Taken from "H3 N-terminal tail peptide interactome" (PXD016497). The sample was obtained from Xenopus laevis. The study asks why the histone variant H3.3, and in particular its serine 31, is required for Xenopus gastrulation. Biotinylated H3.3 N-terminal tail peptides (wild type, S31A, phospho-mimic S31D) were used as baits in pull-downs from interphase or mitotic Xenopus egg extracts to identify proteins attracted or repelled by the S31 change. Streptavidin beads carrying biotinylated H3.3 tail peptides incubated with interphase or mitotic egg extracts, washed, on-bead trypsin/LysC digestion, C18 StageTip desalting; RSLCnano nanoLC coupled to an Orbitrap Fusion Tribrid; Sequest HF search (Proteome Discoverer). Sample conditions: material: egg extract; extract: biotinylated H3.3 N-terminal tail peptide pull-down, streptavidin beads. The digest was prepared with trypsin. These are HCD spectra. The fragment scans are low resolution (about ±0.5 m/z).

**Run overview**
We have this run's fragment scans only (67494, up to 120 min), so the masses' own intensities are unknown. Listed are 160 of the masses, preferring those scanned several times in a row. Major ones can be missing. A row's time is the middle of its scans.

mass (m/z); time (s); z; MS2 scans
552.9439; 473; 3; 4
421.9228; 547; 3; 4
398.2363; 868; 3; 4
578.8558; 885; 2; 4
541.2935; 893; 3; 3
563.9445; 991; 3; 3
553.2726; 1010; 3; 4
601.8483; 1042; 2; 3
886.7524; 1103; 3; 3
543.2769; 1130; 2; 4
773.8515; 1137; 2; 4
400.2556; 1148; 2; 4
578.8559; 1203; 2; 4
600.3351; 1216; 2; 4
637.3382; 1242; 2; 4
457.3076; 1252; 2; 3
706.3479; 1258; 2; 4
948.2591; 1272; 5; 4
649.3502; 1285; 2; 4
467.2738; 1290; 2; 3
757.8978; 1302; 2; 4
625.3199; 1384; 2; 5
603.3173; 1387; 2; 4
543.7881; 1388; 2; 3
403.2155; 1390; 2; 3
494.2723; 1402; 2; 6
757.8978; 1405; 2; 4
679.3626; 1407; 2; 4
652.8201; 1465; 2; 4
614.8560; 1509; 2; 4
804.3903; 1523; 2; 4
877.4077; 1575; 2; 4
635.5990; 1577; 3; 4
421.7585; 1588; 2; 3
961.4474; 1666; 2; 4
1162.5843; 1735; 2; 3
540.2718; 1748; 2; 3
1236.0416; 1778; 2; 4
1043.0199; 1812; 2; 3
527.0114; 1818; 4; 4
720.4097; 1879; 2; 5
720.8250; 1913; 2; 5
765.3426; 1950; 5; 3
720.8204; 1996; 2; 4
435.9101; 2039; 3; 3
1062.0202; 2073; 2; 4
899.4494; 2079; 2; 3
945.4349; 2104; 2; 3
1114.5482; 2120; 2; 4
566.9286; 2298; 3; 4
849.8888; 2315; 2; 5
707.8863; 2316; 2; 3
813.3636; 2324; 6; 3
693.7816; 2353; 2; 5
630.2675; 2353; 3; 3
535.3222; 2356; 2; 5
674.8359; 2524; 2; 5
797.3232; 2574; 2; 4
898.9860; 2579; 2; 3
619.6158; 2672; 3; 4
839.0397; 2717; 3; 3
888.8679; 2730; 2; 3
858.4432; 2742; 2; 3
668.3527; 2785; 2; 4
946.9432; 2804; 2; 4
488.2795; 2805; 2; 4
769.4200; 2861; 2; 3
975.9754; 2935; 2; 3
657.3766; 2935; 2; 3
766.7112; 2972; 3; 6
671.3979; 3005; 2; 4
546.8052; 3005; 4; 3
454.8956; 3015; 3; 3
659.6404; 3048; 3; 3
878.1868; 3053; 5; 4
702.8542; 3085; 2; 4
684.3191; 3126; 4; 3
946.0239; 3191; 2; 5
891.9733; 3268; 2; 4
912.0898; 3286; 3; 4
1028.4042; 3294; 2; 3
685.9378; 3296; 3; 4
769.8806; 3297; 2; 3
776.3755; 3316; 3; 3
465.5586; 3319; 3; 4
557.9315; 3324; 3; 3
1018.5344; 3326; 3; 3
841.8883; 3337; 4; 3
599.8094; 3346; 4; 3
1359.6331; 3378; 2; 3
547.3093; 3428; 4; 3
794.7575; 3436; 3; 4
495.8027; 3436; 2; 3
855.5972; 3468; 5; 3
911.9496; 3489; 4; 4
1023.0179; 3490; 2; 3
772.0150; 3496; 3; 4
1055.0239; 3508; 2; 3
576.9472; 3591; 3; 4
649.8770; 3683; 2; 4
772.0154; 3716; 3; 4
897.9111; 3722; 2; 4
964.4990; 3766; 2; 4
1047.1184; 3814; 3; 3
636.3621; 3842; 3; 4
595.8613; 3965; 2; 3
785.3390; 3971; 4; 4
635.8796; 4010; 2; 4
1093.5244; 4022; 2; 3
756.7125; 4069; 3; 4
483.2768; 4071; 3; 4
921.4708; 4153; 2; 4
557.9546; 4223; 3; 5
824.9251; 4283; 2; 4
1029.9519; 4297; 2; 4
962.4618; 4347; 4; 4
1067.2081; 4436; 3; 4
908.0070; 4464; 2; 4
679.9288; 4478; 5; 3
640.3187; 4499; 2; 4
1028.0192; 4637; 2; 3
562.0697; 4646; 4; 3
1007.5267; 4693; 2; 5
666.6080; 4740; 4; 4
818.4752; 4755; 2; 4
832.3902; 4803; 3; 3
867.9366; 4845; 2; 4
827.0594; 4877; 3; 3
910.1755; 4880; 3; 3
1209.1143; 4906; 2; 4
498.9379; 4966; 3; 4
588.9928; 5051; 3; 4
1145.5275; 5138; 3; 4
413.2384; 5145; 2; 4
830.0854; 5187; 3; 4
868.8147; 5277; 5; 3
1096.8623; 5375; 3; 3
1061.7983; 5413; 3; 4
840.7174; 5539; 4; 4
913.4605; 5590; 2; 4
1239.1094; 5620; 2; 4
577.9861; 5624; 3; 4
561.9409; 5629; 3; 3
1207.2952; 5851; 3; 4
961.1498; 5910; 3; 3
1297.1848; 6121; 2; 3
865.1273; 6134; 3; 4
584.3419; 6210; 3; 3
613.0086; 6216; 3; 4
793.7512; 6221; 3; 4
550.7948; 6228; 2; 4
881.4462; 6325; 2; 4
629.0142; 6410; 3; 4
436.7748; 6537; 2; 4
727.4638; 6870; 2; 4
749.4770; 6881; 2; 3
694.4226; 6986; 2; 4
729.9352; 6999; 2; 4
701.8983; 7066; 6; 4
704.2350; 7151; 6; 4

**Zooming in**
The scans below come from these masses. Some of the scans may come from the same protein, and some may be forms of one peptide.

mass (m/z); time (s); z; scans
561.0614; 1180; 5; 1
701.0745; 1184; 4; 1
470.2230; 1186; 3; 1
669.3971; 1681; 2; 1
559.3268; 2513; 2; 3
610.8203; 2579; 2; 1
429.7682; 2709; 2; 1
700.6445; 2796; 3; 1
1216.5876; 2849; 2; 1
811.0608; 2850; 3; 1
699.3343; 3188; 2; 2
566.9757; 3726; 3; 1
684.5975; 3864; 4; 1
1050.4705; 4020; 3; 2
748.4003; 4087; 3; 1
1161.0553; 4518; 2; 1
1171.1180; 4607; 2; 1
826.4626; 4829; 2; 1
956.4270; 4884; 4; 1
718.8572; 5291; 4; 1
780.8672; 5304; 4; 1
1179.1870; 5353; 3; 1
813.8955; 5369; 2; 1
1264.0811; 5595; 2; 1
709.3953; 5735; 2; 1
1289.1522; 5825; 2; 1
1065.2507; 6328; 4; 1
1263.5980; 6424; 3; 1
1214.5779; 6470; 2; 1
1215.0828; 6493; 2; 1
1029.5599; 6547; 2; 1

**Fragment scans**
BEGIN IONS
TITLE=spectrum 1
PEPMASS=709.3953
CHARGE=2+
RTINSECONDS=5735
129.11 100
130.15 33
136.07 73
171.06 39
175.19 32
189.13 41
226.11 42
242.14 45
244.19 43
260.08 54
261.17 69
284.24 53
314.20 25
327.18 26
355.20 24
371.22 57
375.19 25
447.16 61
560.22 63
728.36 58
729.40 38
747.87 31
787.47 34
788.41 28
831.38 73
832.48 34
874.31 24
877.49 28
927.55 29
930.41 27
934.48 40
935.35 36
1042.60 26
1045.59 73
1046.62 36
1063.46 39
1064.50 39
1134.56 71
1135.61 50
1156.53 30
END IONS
Likeliest peptide: LGLAEFNILWNK
ID confidence: 0.99
Source protein: Calpain-1 catalytic subunit (MGC81785, Q6AX93)
What each peak is:
y1-18 129.11
y9 1134.56
y2 261.17
y4 560.22
y3 447.16
b7-17 728.36
b3 284.24
y9 13C 1135.61
y7 934.48
y8 1063.46
b2 171.06
y6 787.47
a4 327.18
b4 355.20

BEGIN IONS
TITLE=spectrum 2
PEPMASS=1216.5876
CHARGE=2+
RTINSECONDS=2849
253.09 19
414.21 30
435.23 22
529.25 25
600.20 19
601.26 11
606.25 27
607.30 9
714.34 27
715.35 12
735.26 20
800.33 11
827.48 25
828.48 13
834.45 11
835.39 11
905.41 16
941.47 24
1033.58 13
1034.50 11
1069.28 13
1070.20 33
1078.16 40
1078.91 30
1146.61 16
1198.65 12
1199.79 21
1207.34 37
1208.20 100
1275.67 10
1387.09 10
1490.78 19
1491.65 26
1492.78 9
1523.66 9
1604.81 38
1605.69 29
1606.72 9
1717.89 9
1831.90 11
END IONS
Likeliest peptide: LYHDANINGGTELQAVEGNPYR at M+1
ID confidence: 0.99
Source protein: Nuclear pore complex protein (nup107.S, A0A8J0UTW4)
What each peak is:
y20^2 1078.16
y15 1604.81
precursor-18^2 1207.34
b3 414.21
y15 13C 1605.69
b6 714.34
y5 606.25
b7 827.48
b4 529.25
b8 941.47
y3 435.23
y6 735.26
b5 600.20
y14 1490.78
y8 905.41
y10 1146.61
b7 13C 828.48
y9 1033.58
b6 13C 715.35
y17 1831.90
y7 834.45
y11 1275.67
y16 1717.89
y5 13C 607.30

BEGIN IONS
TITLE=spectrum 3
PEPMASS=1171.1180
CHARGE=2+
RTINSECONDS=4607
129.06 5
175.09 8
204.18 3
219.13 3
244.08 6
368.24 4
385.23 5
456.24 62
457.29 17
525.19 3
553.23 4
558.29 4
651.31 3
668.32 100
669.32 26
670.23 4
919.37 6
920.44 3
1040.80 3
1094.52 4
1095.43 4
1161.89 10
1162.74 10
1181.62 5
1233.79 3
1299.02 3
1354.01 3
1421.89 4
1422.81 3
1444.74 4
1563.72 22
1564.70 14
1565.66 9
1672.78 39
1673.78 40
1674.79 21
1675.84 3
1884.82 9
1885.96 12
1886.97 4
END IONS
Likeliest peptide: SMLSLGSSRPLVSELDPDAPIR at M+1
ID confidence: 0.90
Source protein: Nuclear pore complex protein (nup107.S, A0A8J0UTW4)
What each peak is:
y6 668.32
y4 456.24
b16 13C 1673.78
b16 1672.78
y6 13C 669.32
y4 13C 457.29
b18 13C 1885.96
precursor-18^2 1161.89
b18 1884.82
y1 175.09
b9 919.37
y3 385.23
y3-17 368.24
y13 1421.89
b14 1444.74
y5-18 553.23
y10-18 1094.52
y10-17 1095.43
y13 13C 1422.81
b2 219.13
y6-17 651.31
b9 13C 920.44

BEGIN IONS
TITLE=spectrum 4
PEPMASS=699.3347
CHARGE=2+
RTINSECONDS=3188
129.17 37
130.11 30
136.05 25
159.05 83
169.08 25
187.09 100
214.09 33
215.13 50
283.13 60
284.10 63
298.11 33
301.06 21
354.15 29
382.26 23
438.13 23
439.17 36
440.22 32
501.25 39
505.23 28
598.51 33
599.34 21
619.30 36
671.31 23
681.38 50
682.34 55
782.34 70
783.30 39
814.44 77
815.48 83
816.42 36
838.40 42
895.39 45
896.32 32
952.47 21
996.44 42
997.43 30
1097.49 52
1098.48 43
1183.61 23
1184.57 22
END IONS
Likeliest peptide: WNTTLYNGSWR
ID confidence: 0.99
Source protein: Calpain-1 catalytic subunit (MGC81785, Q6AX93)
What each peak is:
y6 782.34
b2-17 284.10
b2-18 283.13
y9 1097.49
y7 895.39
y9 13C 1098.48
y8 996.44
y6 13C 783.30
y5 619.30
y7 13C 896.32
y8 13C 997.43
y4 505.23
immonium Y 136.05
b2 301.06

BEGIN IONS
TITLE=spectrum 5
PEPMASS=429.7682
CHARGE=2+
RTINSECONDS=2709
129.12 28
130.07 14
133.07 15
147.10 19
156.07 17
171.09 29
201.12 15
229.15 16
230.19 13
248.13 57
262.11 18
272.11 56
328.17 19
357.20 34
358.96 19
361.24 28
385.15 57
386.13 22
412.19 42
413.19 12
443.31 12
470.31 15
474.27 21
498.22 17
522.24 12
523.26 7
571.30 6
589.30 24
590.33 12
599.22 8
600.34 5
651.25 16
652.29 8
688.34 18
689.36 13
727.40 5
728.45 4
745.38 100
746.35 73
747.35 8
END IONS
Likeliest peptide: IGVDLITK
ID confidence: 0.99
Source protein: Eukaryotic translation initiation factor 3 subunit F (EIF3F, A0A248RGK4)
What each peak is:
y7 745.38
b4 385.15
y2 248.13
b2 171.09
y3 361.24
y1-18 129.12
y5 589.30
y4 474.27
y1 147.10
y6 688.34
b5 498.22
y5-18 571.30
y7-18 727.40

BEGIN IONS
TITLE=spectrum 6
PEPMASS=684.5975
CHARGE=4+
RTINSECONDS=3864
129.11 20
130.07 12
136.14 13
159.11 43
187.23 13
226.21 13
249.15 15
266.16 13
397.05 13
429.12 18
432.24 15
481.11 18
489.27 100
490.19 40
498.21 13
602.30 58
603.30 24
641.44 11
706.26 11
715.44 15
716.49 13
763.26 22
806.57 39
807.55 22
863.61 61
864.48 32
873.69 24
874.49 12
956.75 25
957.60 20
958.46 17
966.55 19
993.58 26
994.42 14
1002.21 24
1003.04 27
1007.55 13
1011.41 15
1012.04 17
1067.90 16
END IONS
Likeliest peptide: QHMTPQTWNSSRPPDVSAILGTVGR
ID confidence: 0.99
Source protein: Nuclear pore complex protein (nup107.S, A0A8J0UTW4)
What each peak is:
y5 489.27
y17^2 863.61
y6 602.30
immonium W 159.11
y5 13C 490.19
y16^2 806.57
y18^2 956.75
y9 or b15-18^2 873.69
b18-18^2 1002.21
y6 13C 603.30
y15^2 763.26
b17-18^2 966.55
b4-17 481.11
b19^2 1067.90
b2-17 249.15
y4 432.24
b18^2 1011.41
y7 715.44
b3 397.05
b2 266.16
b4 498.21
y13^2 641.44
b6-17 or b19-18^3 706.26

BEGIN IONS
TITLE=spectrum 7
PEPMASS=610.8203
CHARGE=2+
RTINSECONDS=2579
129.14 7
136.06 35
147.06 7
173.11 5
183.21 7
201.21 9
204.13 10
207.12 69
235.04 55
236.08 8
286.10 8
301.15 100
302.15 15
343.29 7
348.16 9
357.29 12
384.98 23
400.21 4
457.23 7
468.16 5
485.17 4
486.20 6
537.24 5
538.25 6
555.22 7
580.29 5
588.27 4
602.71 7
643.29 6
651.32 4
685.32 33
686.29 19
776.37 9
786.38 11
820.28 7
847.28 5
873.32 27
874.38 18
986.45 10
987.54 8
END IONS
Likeliest peptide: AYISTPMGVPGK
ID confidence: 0.99
Source protein: Eukaryotic translation initiation factor 3 subunit F (EIF3F, A0A248RGK4)
What each peak is:
y3 301.15
a2 207.12
b2 235.04
immonium Y 136.06
y7 685.32
y9 873.32
y7 13C 686.29
y9 13C 874.38
y8 786.38
y10 986.45
y2 204.13
b3 348.16
y10 13C 987.54
y7^2 343.29
y5 457.23
y1-18 129.14
y1 147.06
y4 400.21
y6 588.27

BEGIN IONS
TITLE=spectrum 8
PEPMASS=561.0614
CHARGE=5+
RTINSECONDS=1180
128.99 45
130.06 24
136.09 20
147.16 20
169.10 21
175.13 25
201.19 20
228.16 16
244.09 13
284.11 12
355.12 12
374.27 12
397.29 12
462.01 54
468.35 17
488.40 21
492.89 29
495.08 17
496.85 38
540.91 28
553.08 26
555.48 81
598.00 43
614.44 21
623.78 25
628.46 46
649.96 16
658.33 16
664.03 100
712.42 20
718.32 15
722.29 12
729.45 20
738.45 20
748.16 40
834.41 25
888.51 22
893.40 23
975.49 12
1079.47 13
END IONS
Likeliest peptide: KDAGEFAHHDFAPALDSGTSEEDRAK
ID confidence: 0.99
Source protein: Nuclear pore complex protein (nup107.S, A0A8J0UTW4)
What each peak is:
b12^2 664.03
b11^2 628.46
y1-18 128.99
b14^2 748.16
y9^2 496.85
y7 834.41
y2-17 201.19
b13^2 712.42
y14^2 738.45
y1 147.16
y6-18 or y14-18^2 729.45
y8^2 468.35
b2 244.09
y10 1079.47
b4-17 355.12
y3 374.27

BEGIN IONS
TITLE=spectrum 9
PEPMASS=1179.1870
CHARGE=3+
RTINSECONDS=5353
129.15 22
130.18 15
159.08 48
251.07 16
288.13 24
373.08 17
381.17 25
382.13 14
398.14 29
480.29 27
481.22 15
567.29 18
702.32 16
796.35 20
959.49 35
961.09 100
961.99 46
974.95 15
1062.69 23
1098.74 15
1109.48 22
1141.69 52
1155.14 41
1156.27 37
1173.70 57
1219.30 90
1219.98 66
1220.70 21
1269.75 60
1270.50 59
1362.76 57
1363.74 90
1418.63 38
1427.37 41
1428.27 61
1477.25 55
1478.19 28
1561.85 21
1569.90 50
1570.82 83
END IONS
Likeliest peptide: NPWGEVEWTGAWSDGSSEWNSVDAADREELR
ID confidence: 0.90
Source protein: Calpain-1 catalytic subunit (MGC81785, Q6AX93)
What each peak is:
y17^2 961.09
y22^2 1219.30
y23^2 1269.75
y24^2 1362.76
y10 1173.70
y28^2 1569.90
immonium W 159.08
y20^2 1155.14
y25^2 1427.37
y8 959.49
b3 398.14
y8^2 480.29
b3-17 381.17
y2 288.13
y5 702.32

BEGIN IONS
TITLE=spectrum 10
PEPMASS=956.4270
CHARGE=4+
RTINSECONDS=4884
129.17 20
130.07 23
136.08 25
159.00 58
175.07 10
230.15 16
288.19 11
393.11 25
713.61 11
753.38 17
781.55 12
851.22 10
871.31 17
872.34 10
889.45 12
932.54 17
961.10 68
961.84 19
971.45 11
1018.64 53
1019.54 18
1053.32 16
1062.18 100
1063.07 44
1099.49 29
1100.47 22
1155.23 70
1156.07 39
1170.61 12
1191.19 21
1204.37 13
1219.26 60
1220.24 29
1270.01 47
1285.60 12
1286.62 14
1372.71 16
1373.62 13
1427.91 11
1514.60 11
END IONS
Compared with scan 9, the neutral mass is about 287.14 Da heavier. Recurring here: that scan's y17^2, y20^2, y22^2 and y23^2.
Likeliest peptide: MRNPWGEVEWTGAWSDGSSEWNSVDAADREELR
ID confidence: 0.90
Source protein: Calpain-1 catalytic subunit (MGC81785, Q6AX93)
What each peak is:
y19^2 1062.18
y20^2 1155.23
y17^2 961.10
y22^2 1219.26
immonium W 159.00
y18^2 1018.64
y23^2 1270.01
b9 1099.49
b9 13C 1100.47
y16^2 932.54
b7 871.31
b10 1285.60
b13 1514.60
y2 or b2 288.19
b17-18^2 971.45
b7 13C 872.34
b14^2 851.22
y1 175.07

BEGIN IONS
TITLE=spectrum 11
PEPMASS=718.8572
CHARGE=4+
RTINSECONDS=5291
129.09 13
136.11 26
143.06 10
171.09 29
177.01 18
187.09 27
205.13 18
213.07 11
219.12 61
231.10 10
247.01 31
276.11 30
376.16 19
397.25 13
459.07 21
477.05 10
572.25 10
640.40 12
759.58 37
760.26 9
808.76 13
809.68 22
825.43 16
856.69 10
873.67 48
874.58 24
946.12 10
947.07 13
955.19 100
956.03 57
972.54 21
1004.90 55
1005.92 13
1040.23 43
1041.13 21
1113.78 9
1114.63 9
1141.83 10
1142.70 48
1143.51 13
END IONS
Likeliest peptide: DMETIGFAVYEVPREFYGQSGVHLK
ID confidence: 0.99
Source protein: Calpain-1 catalytic subunit (MGC81785, Q6AX93)
What each peak is:
y16^2 955.19
a2 219.12
y17^2 1004.90
y15^2 873.67
y18^2 1040.23
y13^2 759.58
b2 247.01
immonium Y 136.11
b4-18 459.07
b3 376.16
y8 825.43
y14^2 808.76
y3 397.25
y1-18 129.09
y6 640.40
b4 477.05
y16-18^2 946.12
b5-18 572.25
y19^2 1113.78

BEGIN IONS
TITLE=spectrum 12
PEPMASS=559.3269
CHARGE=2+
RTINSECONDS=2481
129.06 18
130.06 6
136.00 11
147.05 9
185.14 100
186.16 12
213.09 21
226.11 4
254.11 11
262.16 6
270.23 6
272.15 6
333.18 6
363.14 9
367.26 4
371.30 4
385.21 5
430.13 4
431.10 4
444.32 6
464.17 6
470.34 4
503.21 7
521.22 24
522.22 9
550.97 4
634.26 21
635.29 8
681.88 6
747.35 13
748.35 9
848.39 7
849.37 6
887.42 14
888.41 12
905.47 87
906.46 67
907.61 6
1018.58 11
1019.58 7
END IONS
Likeliest peptide: VIGTLLGTTDK
ID confidence: 0.99
Source protein: Eukaryotic translation initiation factor 3 subunit F (EIF3F, A0A248RGK4)
What each peak is:
a2 185.14
y9 905.47
y5 521.22
y6 634.26
b2 213.09
y1-18 129.06
y9-18 887.42
y7 747.35
y10 1018.58
y3 363.14
y5 13C 522.22
y1 147.05
y6 13C 635.29
y8 848.39
y10 13C 1019.58
y5-18 503.21
y4 464.17
y2 262.16
b3 270.23
y9-18^2 444.32
b4 371.30

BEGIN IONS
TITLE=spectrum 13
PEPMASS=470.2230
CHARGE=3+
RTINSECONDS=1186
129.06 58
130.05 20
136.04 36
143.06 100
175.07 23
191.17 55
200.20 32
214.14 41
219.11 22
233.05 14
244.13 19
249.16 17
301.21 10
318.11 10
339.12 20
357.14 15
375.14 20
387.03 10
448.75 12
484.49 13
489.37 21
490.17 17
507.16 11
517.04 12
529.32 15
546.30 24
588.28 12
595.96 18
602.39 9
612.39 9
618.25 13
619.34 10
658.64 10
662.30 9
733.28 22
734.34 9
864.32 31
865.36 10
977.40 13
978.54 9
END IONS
Likeliest peptide: SMVNLMDKDGNGK
ID confidence: 0.99
Source protein: Calpain-1 catalytic subunit (MGC81785, Q6AX93)
What each peak is:
y1-18 129.06
a2 191.17
y8 864.32
b10^2 or y10^2 546.30
b2 219.11
y7 733.28
y9^2 489.37
b6^2 339.12
y4 375.14
y11^2 595.96
y5 490.17
y4-18 357.14
y6 618.25
y9 977.40
y8 13C 865.36
y3 or b3 318.11
y9 13C 978.54
y7 13C 734.34

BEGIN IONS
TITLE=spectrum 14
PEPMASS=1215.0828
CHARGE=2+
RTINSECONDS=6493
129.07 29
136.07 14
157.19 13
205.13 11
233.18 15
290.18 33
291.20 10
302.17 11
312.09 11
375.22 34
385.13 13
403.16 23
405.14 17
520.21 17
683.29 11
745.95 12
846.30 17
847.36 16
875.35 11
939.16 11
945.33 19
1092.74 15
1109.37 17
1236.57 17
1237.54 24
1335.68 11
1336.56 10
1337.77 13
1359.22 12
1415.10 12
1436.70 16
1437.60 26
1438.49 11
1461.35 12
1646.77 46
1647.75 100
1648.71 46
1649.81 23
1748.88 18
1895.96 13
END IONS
Likeliest peptide: TMGIMFTPLTVQYVYYDTER at M+1
ID confidence: 0.90
Also possible: TMGIMFTPLTVQ[Deamidated]YVYYDTER, probability 0.05
The extra dalton could be deamidation or an isotope peak.
Source protein: Eukaryotic translation initiation factor 3 subunit F (EIF3F, A0A248RGK4)
What each peak is for the first candidate:
y13 1646.77
a4 375.22
b3 290.18
b4 403.16
y7 945.33
y4 520.21
y3 405.14
y6 846.30
y9 1236.57
y11 1436.70
b2 233.18
immonium Y 136.07
b4-18 385.13
y10 1335.68
y5 683.29
y15-18^2 939.16
a2 205.13
y10 13C 1336.56

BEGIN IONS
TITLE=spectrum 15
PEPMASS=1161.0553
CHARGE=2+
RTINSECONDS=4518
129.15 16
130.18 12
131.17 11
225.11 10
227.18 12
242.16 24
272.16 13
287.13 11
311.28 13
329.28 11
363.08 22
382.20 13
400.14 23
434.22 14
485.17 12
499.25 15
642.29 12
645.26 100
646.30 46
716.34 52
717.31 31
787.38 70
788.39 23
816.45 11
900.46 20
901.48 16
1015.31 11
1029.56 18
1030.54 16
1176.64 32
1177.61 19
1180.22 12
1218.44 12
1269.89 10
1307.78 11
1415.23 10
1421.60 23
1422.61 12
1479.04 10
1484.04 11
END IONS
Likeliest peptide: IQSALEEENMFEIAAPNASEK
ID confidence: 0.99
Source protein: Nuclear pore complex protein (nup107.S, A0A8J0UTW4)
What each peak is:
y6 645.26
y8 787.38
y7 716.34
y6 13C 646.30
y11 1176.64
y7 13C 717.31
b2 242.16
b4 400.14
y8 13C 788.39
b12 or y13 1421.60
y3 363.08
b8 or y9 900.46
y11 13C 1177.61
y10 1029.56
y1-18 129.15
y4 434.22
b3-18 311.28
b4-18 382.20
b6 642.29
b3 329.28
y12 1307.78
b2-17 225.11

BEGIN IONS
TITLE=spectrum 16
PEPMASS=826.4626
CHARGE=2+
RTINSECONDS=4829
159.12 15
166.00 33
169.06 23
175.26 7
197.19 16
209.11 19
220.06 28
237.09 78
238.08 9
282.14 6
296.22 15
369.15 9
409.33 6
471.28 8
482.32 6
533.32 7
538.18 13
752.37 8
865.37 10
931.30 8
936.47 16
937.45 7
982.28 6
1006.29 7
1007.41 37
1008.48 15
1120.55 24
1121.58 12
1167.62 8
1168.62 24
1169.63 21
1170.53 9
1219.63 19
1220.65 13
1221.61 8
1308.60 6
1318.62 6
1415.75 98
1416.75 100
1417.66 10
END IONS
Likeliest peptide: VHPVVLAAIVDSFER
ID confidence: 0.99
Source protein: Eukaryotic translation initiation factor 3 subunit F (EIF3F, A0A248RGK4)
What each peak is:
y13 13C 1416.75
y13 1415.75
b2 237.09
y9 1007.41
b2-17 220.06
y10 1120.55
y11 1219.63
a2 209.11
y8 936.47
y9 13C 1008.48
y11 13C 1220.65
y4 538.18
y10 13C 1121.58
y7 865.37
y6 752.37
y8 13C 937.45
y1 175.26
y12 1318.62

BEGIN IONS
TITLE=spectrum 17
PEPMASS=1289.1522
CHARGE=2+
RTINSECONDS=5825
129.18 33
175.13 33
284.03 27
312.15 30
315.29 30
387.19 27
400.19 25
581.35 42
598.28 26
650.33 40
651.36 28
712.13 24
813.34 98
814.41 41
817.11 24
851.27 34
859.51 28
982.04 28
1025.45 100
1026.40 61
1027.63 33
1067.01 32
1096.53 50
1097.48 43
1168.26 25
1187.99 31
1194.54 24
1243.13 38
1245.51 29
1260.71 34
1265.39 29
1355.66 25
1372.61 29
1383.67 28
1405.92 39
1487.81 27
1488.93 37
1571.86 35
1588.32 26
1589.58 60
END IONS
Likeliest peptide: STLINSLFLTDLYAPDYPGPSHR
ID confidence: 0.99
Source protein: Septin-7 (septin7, Q6GLZ5)
What each peak is:
y9 1025.45
y7 813.34
y9 13C 1026.40
y10 1096.53
y10 13C 1097.48
y7 13C 814.41
y6 650.33
y15^2 851.27
y1 175.13
y2 312.15
y22^2 1245.51
y12 1372.61
b8-17 859.51
y13 1487.81
b3-18 284.03
a4 387.19
b6-18 598.28
y12-17 1355.66

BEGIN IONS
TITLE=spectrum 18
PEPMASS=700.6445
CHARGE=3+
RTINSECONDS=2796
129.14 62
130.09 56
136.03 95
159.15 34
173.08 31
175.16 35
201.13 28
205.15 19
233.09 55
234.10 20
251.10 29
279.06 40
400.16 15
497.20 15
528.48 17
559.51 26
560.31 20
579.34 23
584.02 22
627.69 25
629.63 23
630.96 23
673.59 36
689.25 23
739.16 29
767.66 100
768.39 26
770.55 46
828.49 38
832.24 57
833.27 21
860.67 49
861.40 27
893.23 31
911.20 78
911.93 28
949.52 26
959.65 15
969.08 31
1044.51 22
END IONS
Likeliest peptide: YDTGEGMSPLAQMEEERR at M+1
ID confidence: 0.90
Source protein: Septin-7 (septin7, Q6GLZ5)
What each peak is:
y13^2 767.66
immonium Y 136.03
y16^2 911.20
y14^2 832.24
y15^2 860.67
b2 279.06
y11^2 673.59
y1 175.16
y12^2 739.16
a2 251.10
y10^2 629.63

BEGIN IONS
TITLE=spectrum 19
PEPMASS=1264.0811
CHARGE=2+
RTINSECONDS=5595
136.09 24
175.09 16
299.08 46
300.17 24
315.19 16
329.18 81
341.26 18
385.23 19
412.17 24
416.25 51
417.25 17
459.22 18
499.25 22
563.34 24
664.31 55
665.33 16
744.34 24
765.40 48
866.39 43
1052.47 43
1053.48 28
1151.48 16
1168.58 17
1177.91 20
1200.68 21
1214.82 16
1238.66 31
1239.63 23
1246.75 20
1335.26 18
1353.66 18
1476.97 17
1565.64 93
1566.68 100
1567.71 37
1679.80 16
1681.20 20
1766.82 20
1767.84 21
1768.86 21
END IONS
Likeliest peptide: LANLSMMSNPDDSVWTTTFSPGR
ID confidence: 0.99
Source protein: Nuclear pore complex protein (nup107.S, A0A8J0UTW4)
What each peak is:
y14 13C 1566.68
y14 1565.64
y3 329.18
y6 664.31
y4 416.25
y7 765.40
b3 299.08
y9 1052.47
y8 866.39
y11 1238.66
y9 13C 1053.48
b4 412.17
b7-17 744.34
y5 563.34
y11 13C 1239.63
b5 499.25
y16 13C 1767.84
y16 1766.82
y12 1353.66
y4 13C 417.25
y15 1679.80
y6 13C 665.33
y10 1151.48
y1 175.09

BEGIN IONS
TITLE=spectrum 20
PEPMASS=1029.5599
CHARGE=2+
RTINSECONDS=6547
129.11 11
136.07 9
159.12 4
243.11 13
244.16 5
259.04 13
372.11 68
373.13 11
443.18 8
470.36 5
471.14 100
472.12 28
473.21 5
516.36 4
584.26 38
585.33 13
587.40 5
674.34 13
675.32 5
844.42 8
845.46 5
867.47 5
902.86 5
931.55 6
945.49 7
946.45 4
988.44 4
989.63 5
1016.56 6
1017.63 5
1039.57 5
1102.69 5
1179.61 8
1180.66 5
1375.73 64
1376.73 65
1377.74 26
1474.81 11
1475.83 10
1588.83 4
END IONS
Likeliest peptide: [Acetyl]-AEEVIVPVYATGISAQLQK
ID confidence: 0.99
Source protein: Calpain-1 catalytic subunit (MGC81785, Q6AX93)
What each peak is:
b4 471.14
b3 372.11
y13 13C 1376.73
y13 1375.73
b5 584.26
b4 13C 472.12
b2 243.11
b5 13C 585.33
y6 674.34
y1-18 129.11
b3 13C 373.13
y14 1474.81
y14 13C 1475.83
immonium Y 136.07
y11 1179.61
y8 844.42
a4 443.18
y9 945.49
y10 1016.56
y11 13C 1180.66
y6 13C 675.32
y5 587.40
y10 13C 1017.63
y8 13C 845.46
y4 516.36
y9 13C 946.45

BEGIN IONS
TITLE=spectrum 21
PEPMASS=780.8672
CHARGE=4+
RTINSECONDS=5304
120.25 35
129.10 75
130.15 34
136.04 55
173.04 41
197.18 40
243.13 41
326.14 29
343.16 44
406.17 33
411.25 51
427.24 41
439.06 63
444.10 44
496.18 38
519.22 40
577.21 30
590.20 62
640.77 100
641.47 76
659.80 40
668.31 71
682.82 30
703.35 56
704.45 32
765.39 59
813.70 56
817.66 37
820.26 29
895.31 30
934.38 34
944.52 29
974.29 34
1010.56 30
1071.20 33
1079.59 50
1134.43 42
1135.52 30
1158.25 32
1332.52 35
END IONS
Likeliest peptide: IKLEEEDEDDDYGSEKGCTFLLALMQK at M+1
ID confidence: 0.90
Source protein: Calpain-1 catalytic subunit (MGC81785, Q6AX93)
What each peak is:
y1-18 129.10
y5 590.20
y6 703.35
y15^2 813.70
immonium Y 136.04
y4 519.22
immonium F 120.25
y3 406.17
y6 13C 704.45
y16^2 895.31
b14^2 820.26

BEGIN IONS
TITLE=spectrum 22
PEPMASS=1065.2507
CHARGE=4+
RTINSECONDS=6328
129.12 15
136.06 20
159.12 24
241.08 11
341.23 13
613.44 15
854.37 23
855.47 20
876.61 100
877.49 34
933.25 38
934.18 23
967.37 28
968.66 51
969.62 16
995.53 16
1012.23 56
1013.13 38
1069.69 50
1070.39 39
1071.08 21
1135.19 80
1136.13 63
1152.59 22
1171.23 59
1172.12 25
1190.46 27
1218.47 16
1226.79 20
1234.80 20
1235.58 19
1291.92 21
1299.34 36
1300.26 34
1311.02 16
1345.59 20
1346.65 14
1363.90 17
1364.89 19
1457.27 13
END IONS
Likeliest peptide: IPQDSIAEIYSQWEEQAMDSALPAEDDN[Deamidated]AIREHLCIR
ID confidence: 0.35
Also possible: IPQDSIAEIYSQWEEQAMDSALPAEDDNAIREHLCIR at M+1, probability 0.25; IPQDSIAEIYSQWEEQ[Deamidated]AMDSALPAEDDNAIREHLCIR, probability 0.10
Source protein: Nuclear pore complex protein (nup107.S, A0A8J0UTW4), if the peptide is right
What each peak is for the first candidate:
y21^2 1171.23
y18^2 1012.23
y19^2 1069.69
y23^2 1299.34
b9 967.37
immonium W 159.12
b8 854.37
b20-18^2 1152.59
immonium Y 136.06
b12 1345.59
y24^2 1363.90
y10^2 613.44
b12 13C 1346.65
y25^2 1457.27

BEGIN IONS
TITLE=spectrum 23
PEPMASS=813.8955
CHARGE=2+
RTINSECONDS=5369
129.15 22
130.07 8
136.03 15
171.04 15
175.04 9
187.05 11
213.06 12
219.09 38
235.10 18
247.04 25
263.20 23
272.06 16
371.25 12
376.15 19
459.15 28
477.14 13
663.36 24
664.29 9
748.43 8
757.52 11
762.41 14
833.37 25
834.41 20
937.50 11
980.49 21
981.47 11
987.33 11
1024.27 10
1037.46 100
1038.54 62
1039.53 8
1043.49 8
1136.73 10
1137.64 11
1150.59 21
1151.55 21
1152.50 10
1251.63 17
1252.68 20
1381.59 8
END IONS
Against scan 11, this peptide measures about 1245.62 Da lighter. Shared peaks include that scan's b2, b3 and b4.
Likeliest peptide: DMETIGFAVYEVPR
ID confidence: 0.99
Source protein: Calpain-1 catalytic subunit (MGC81785, Q6AX93)
What each peak is:
y9 1037.46
y9 13C 1038.54
a2 219.09
b4-18 459.15
b2 247.04
y7 833.37
y5 663.36
y8 980.49
y10 1150.59
b3 376.15
y11 1251.63
y2 272.06
immonium Y 136.03
y6 762.41
b4 477.14
y3 371.25
y8 13C 981.47
y1 175.04
y5 13C 664.29

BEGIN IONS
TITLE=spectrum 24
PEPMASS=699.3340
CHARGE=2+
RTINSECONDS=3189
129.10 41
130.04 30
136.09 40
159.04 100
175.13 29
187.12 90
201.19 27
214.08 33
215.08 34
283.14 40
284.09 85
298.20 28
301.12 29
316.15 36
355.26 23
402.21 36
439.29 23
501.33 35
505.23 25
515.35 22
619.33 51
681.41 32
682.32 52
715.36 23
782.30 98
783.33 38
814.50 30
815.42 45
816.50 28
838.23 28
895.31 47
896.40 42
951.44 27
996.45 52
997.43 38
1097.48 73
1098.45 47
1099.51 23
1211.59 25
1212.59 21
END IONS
Same precursor as scan 4 and at about the same time. The peaks in common include that scan's b2, y4, y5, y6, y7, y8 and y9.
Likeliest peptide: WNTTLYNGSWR
ID confidence: 0.99
Source protein: Calpain-1 catalytic subunit (MGC81785, Q6AX93)
What each peak is:
y6 782.30
b2-17 284.09
y9 1097.48
y8 996.45
y5 619.33
y9 13C 1098.45
y7 895.31
b2-18 283.14
immonium Y 136.09
y8 13C 997.43
y6 13C 783.33
b3 402.21
y1 175.13
b2 301.12
y10 1211.59
y4 505.23
y7-18^2 439.29
y10 13C 1212.59

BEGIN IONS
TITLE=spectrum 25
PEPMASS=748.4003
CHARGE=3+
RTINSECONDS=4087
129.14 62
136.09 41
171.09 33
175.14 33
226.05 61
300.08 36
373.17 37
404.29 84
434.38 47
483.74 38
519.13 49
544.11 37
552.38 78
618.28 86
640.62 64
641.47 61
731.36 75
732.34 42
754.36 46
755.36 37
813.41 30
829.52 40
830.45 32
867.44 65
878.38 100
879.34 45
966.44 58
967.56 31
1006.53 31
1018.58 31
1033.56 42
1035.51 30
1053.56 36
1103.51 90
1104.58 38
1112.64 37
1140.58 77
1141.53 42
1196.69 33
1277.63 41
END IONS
Likeliest peptide: WVRPSQLVSSPQFIVDGATR
ID confidence: 0.99
Source protein: Calpain-1 catalytic subunit (MGC81785, Q6AX93)
What each peak is:
y8 878.38
y10 1103.51
y6 618.28
y4 404.29
y10^2 552.38
b10 1140.58
y7 731.36
b7 867.44
b8 966.44
y5 519.13
b7^2 434.38
b6 754.36
y8 13C 879.34
y7 13C 732.34
b10 13C 1141.53
y12 1277.63
y10 13C 1104.58
b8^2 483.74
b9 1053.56
y1 175.14
b8 13C 967.56
y9 1006.53
b9-18 or b19^2 1035.51
b14^2 813.41

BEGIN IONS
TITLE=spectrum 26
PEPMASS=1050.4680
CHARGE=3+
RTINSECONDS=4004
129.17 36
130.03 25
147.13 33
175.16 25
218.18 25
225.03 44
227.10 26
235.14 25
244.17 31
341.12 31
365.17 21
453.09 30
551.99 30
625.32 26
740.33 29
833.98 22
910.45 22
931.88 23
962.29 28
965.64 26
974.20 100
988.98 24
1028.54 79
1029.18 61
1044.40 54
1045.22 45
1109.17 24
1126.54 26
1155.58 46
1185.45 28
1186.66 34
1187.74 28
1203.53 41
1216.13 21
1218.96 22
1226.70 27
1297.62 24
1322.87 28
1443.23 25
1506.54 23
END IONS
Likeliest peptide: HSVEVTNCFSVPHNESEDEVAVDMEFAK
ID confidence: 0.90
Source protein: Eukaryotic translation initiation factor 3 subunit F (EIF3F, A0A248RGK4)
What each peak is:
y17^2 974.20
precursor-18^3 1044.40
b2 225.03
b11 1203.53
y1-18 129.17
y1 147.13
b4 453.09
y6 740.33
b11-18 1185.45
b4^2 227.10
y5 625.32
y2 218.18
y27^2 1506.54
y8 910.45
y3 365.17

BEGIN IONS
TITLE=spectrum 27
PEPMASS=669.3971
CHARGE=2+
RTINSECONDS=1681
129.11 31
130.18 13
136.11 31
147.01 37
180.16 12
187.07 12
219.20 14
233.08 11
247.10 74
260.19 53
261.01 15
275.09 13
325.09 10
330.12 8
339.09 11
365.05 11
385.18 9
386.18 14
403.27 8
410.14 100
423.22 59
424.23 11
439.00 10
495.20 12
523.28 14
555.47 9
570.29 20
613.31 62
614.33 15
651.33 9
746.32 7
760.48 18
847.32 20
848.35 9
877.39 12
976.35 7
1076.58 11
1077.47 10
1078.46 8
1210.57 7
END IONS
Likeliest peptide: AIPQLPLPTM[Oxidation]LK
ID confidence: 0.35
Also possible: KGRPETIAQPLK, probability 0.05
Different peptides fit this precursor.
Source protein: SOCS box domain-containing protein (XELAEV_18032981mg, A0A974CIK1), if the peptide is right
What each peak is for the first candidate:
b4 410.14
y2 260.19
y1 147.01
y1-18 129.11
b5 523.28
a5 495.20

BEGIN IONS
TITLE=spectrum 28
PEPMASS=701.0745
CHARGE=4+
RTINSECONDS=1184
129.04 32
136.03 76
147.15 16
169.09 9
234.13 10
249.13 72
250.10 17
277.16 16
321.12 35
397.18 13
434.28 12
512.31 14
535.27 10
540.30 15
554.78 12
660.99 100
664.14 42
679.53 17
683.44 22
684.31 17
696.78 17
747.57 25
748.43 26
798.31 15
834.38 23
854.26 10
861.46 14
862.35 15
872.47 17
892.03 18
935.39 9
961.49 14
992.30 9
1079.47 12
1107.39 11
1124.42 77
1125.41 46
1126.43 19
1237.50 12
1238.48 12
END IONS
The same neutral mass as scan 8, at another charge and at about the same time. The peaks in common include that scan's b12^2, y1, y7 and y10.
Likeliest peptide: KDAGEFAHHDFAPALDSGTSEEDRAK
ID confidence: 0.90
Source protein: Nuclear pore complex protein (nup107.S, A0A8J0UTW4)
What each peak is:
b12^2 664.14
y1-18 129.04
y6 747.57
y7 834.38
y25^3 892.03
precursor-18^4 696.78
y1 147.15
b24^3 or b16^2 862.35
y10^2 540.30
y10 1079.47
b11-17 1238.48
b10^2 554.78
b11-18 1237.50
y9 992.30
y8 935.39

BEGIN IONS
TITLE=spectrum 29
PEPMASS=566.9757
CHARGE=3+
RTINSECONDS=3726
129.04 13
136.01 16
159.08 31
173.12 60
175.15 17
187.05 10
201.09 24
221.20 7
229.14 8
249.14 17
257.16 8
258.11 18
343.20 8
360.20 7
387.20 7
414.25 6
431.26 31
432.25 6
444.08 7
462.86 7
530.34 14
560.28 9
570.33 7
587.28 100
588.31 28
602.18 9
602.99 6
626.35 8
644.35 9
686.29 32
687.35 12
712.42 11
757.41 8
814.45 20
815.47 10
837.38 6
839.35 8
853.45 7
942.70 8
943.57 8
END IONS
Likeliest peptide: SIGLASDLQQVGVAANR
ID confidence: 0.99
Source protein: Eukaryotic translation initiation factor 3 subunit F (EIF3F, A0A248RGK4)
What each peak is:
y6 587.28
a2 173.12
y7 686.29
y4 431.26
y6 13C 588.31
b2 201.09
y8 814.45
b3 258.11
y1 175.15
y5 530.34
y7 13C 687.35
y14-18^2 712.42
y8 13C 815.47
b7 644.35
y3-17 or a4 343.20
b8 757.41
y3 360.20
y6-17 570.33
y9-18^2 462.86
y4 13C 432.25

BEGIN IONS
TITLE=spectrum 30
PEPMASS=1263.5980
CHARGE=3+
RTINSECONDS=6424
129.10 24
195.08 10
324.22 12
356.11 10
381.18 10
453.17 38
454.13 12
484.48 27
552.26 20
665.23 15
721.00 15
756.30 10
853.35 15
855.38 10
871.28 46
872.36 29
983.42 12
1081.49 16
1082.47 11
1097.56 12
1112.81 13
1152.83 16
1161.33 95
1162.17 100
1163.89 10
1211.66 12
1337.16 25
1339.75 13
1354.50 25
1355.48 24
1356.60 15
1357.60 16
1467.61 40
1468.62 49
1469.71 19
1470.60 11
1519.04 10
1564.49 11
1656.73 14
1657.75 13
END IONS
Likeliest peptide: HGSVEMDDPLSADLPPEEVLSETEIDEGFKN[Deamidated]LFK
ID confidence: 0.80
Also possible: HGSVEMDDPLSADLPPEEVLSETEIDEGFKNLFK at M+1, probability 0.10
The extra dalton could be deamidation or an isotope peak.
Source protein: Calpain-1 catalytic subunit (MGC81785, Q6AX93)
What each peak is for the first candidate:
y20^2 1161.33
b27^2 1468.62
b8 871.28
b14 1467.61
b8 13C 872.36
b25-18^2 1337.16
b13 1354.50
y1-18 129.10
b13 13C 1355.48
b10 or y9-17 1081.49
b8-18 853.35
y19^2 1112.81
y14 1657.75
y8 983.42
y10 1211.66
b7 756.30
b4 381.18
b2 195.08

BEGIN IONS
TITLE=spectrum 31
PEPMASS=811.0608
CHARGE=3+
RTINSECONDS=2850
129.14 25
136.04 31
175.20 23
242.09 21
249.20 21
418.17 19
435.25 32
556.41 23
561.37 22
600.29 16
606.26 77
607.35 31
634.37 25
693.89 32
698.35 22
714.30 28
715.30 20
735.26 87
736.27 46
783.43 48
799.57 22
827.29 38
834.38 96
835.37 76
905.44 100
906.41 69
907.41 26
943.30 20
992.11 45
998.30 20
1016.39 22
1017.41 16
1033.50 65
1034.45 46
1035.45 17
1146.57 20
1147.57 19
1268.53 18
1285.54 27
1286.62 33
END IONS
Likeliest peptide: LYHDANINGGTELQAVEGNPYR
ID confidence: 0.99
Source protein: Nuclear pore complex protein (nup107.S, A0A8J0UTW4)
What each peak is:
y8 905.44
y7 834.38
y6 735.26
y5 606.26
y8 13C 906.41
y9 1033.50
y6 13C 736.27
y9 13C 1034.45
b7 827.29
y3 435.25
y5 13C 607.35
immonium Y 136.04
b6 714.30
b12 1285.54
b12-18^2 634.37
y1 175.20
b15^2 799.57
y9-17 1016.39
a2 249.20
b9 998.30
y10 1146.57
y3-17 or y7^2 418.17
b12-17 1268.53
b5 600.29
y9-17 13C 1017.41

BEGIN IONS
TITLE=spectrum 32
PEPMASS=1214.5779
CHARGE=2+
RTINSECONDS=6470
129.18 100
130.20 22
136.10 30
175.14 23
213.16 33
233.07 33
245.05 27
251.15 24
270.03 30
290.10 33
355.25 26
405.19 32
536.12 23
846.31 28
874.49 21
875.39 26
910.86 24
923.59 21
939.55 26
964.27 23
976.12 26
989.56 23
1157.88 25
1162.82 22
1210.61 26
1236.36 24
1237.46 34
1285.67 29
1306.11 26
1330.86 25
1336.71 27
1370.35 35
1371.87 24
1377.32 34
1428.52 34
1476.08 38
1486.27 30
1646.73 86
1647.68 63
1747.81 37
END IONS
Likeliest peptide: TMGIMFTPLTVQYVYYDTER
ID confidence: 0.90
Source protein: Eukaryotic translation initiation factor 3 subunit F (EIF3F, A0A248RGK4)
What each peak is:
y13 1646.73
y13 13C 1647.68
y14 1747.81
b3 290.10
b2 233.07
y3 405.19
immonium Y 136.10
y6 846.31
y9 1236.36
y1 175.14
y14^2 874.49

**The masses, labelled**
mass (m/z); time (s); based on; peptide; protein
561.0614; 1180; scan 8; KDAGEFAHHDFAPALDSGTSEEDRAK; nup107.S
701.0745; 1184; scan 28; KDAGEFAHHDFAPALDSGTSEEDRAK; nup107.S
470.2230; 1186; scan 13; SMVNLMDKDGNGK; Calpain-1 catalytic subunit (Q6AX93)
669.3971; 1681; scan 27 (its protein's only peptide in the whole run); AIPQLPLPTM[Oxidation]LK (only a guess); SOCS box domain-containing protein (A0A974CIK1), if the peptide is right (rests on one peptide)
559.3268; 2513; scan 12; VIGTLLGTTDK; EIF3F
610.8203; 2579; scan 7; AYISTPMGVPGK; EIF3F
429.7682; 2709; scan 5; IGVDLITK; EIF3F
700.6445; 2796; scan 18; YDTGEGMSPLAQMEEERR at M+1; septin7
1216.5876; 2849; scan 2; LYHDANINGGTELQAVEGNPYR at M+1; nup107.S
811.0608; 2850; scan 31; LYHDANINGGTELQAVEGNPYR; nup107.S
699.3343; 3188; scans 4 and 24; WNTTLYNGSWR; Calpain-1 catalytic subunit (Q6AX93)
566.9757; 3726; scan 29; SIGLASDLQQVGVAANR; EIF3F
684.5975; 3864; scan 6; QHMTPQTWNSSRPPDVSAILGTVGR; nup107.S
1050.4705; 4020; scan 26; HSVEVTNCFSVPHNESEDEVAVDMEFAK; EIF3F
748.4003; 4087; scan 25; WVRPSQLVSSPQFIVDGATR; Calpain-1 catalytic subunit (Q6AX93)
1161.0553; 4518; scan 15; IQSALEEENMFEIAAPNASEK; nup107.S
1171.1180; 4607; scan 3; SMLSLGSSRPLVSELDPDAPIR at M+1; nup107.S
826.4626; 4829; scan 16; VHPVVLAAIVDSFER; EIF3F
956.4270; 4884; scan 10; MRNPWGEVEWTGAWSDGSSEWNSVDAADREELR; Calpain-1 catalytic subunit (Q6AX93)
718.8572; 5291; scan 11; DMETIGFAVYEVPREFYGQSGVHLK; Calpain-1 catalytic subunit (Q6AX93)
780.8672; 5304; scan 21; IKLEEEDEDDDYGSEKGCTFLLALMQK at M+1; Calpain-1 catalytic subunit (Q6AX93)
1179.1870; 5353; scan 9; NPWGEVEWTGAWSDGSSEWNSVDAADREELR; Calpain-1 catalytic subunit (Q6AX93)
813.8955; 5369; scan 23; DMETIGFAVYEVPR; Calpain-1 catalytic subunit (Q6AX93)
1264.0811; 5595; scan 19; LANLSMMSNPDDSVWTTTFSPGR; nup107.S
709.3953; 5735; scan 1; LGLAEFNILWNK; Calpain-1 catalytic subunit (Q6AX93)
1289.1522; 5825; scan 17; STLINSLFLTDLYAPDYPGPSHR; septin7
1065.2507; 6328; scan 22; IPQDSIAEIYSQWEEQAMDSALPAEDDN[Deamidated]AIREHLCIR (only a guess); nup107.S, if the peptide is right
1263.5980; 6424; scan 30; HGSVEMDDPLSADLPPEEVLSETEIDEGFKN[Deamidated]LFK (uncertain); Calpain-1 catalytic subunit (Q6AX93)
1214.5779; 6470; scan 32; TMGIMFTPLTVQYVYYDTER; EIF3F
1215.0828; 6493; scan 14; TMGIMFTPLTVQYVYYDTER at M+1; EIF3F
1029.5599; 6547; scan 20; [Acetyl]-AEEVIVPVYATGISAQLQK; Calpain-1 catalytic subunit (Q6AX93)

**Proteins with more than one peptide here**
- Scans 1, 4, 9, 10, 11, 13, 20, 21, 23, 24, 25 and 30: 11 peptides of Calpain-1 catalytic subunit (MGC81785, Q6AX93). These scans cover residues 2-20, 85-104, 294-326, 366-376, 399-425, 436-460, 518-551 and 591-615 of its 713 residues.
- Scans 2, 3, 6, 8, 15, 19, 28 and 31: 6 peptides of Nuclear pore complex protein (nup107.S, A0A8J0UTW4). These scans cover residues 144-168, 179-201, 313-333, 391-412, 465-486 and 728-753 of its 1007 residues. Scan 22 may belong here too.
- Scans 5, 7, 12, 14, 16, 26, 29 and 32: 7 peptides of Eukaryotic translation initiation factor 3 subunit F (EIF3F, A0A248RGK4). These scans cover residues 22-36, 44-82, 143-182 and 190-206 of its 308 residues.
- Scans 17 and 18: 2 peptides of Septin-7 (septin7, Q6GLZ5). These scans cover residues 45-67 and 315-332 of its 425 residues.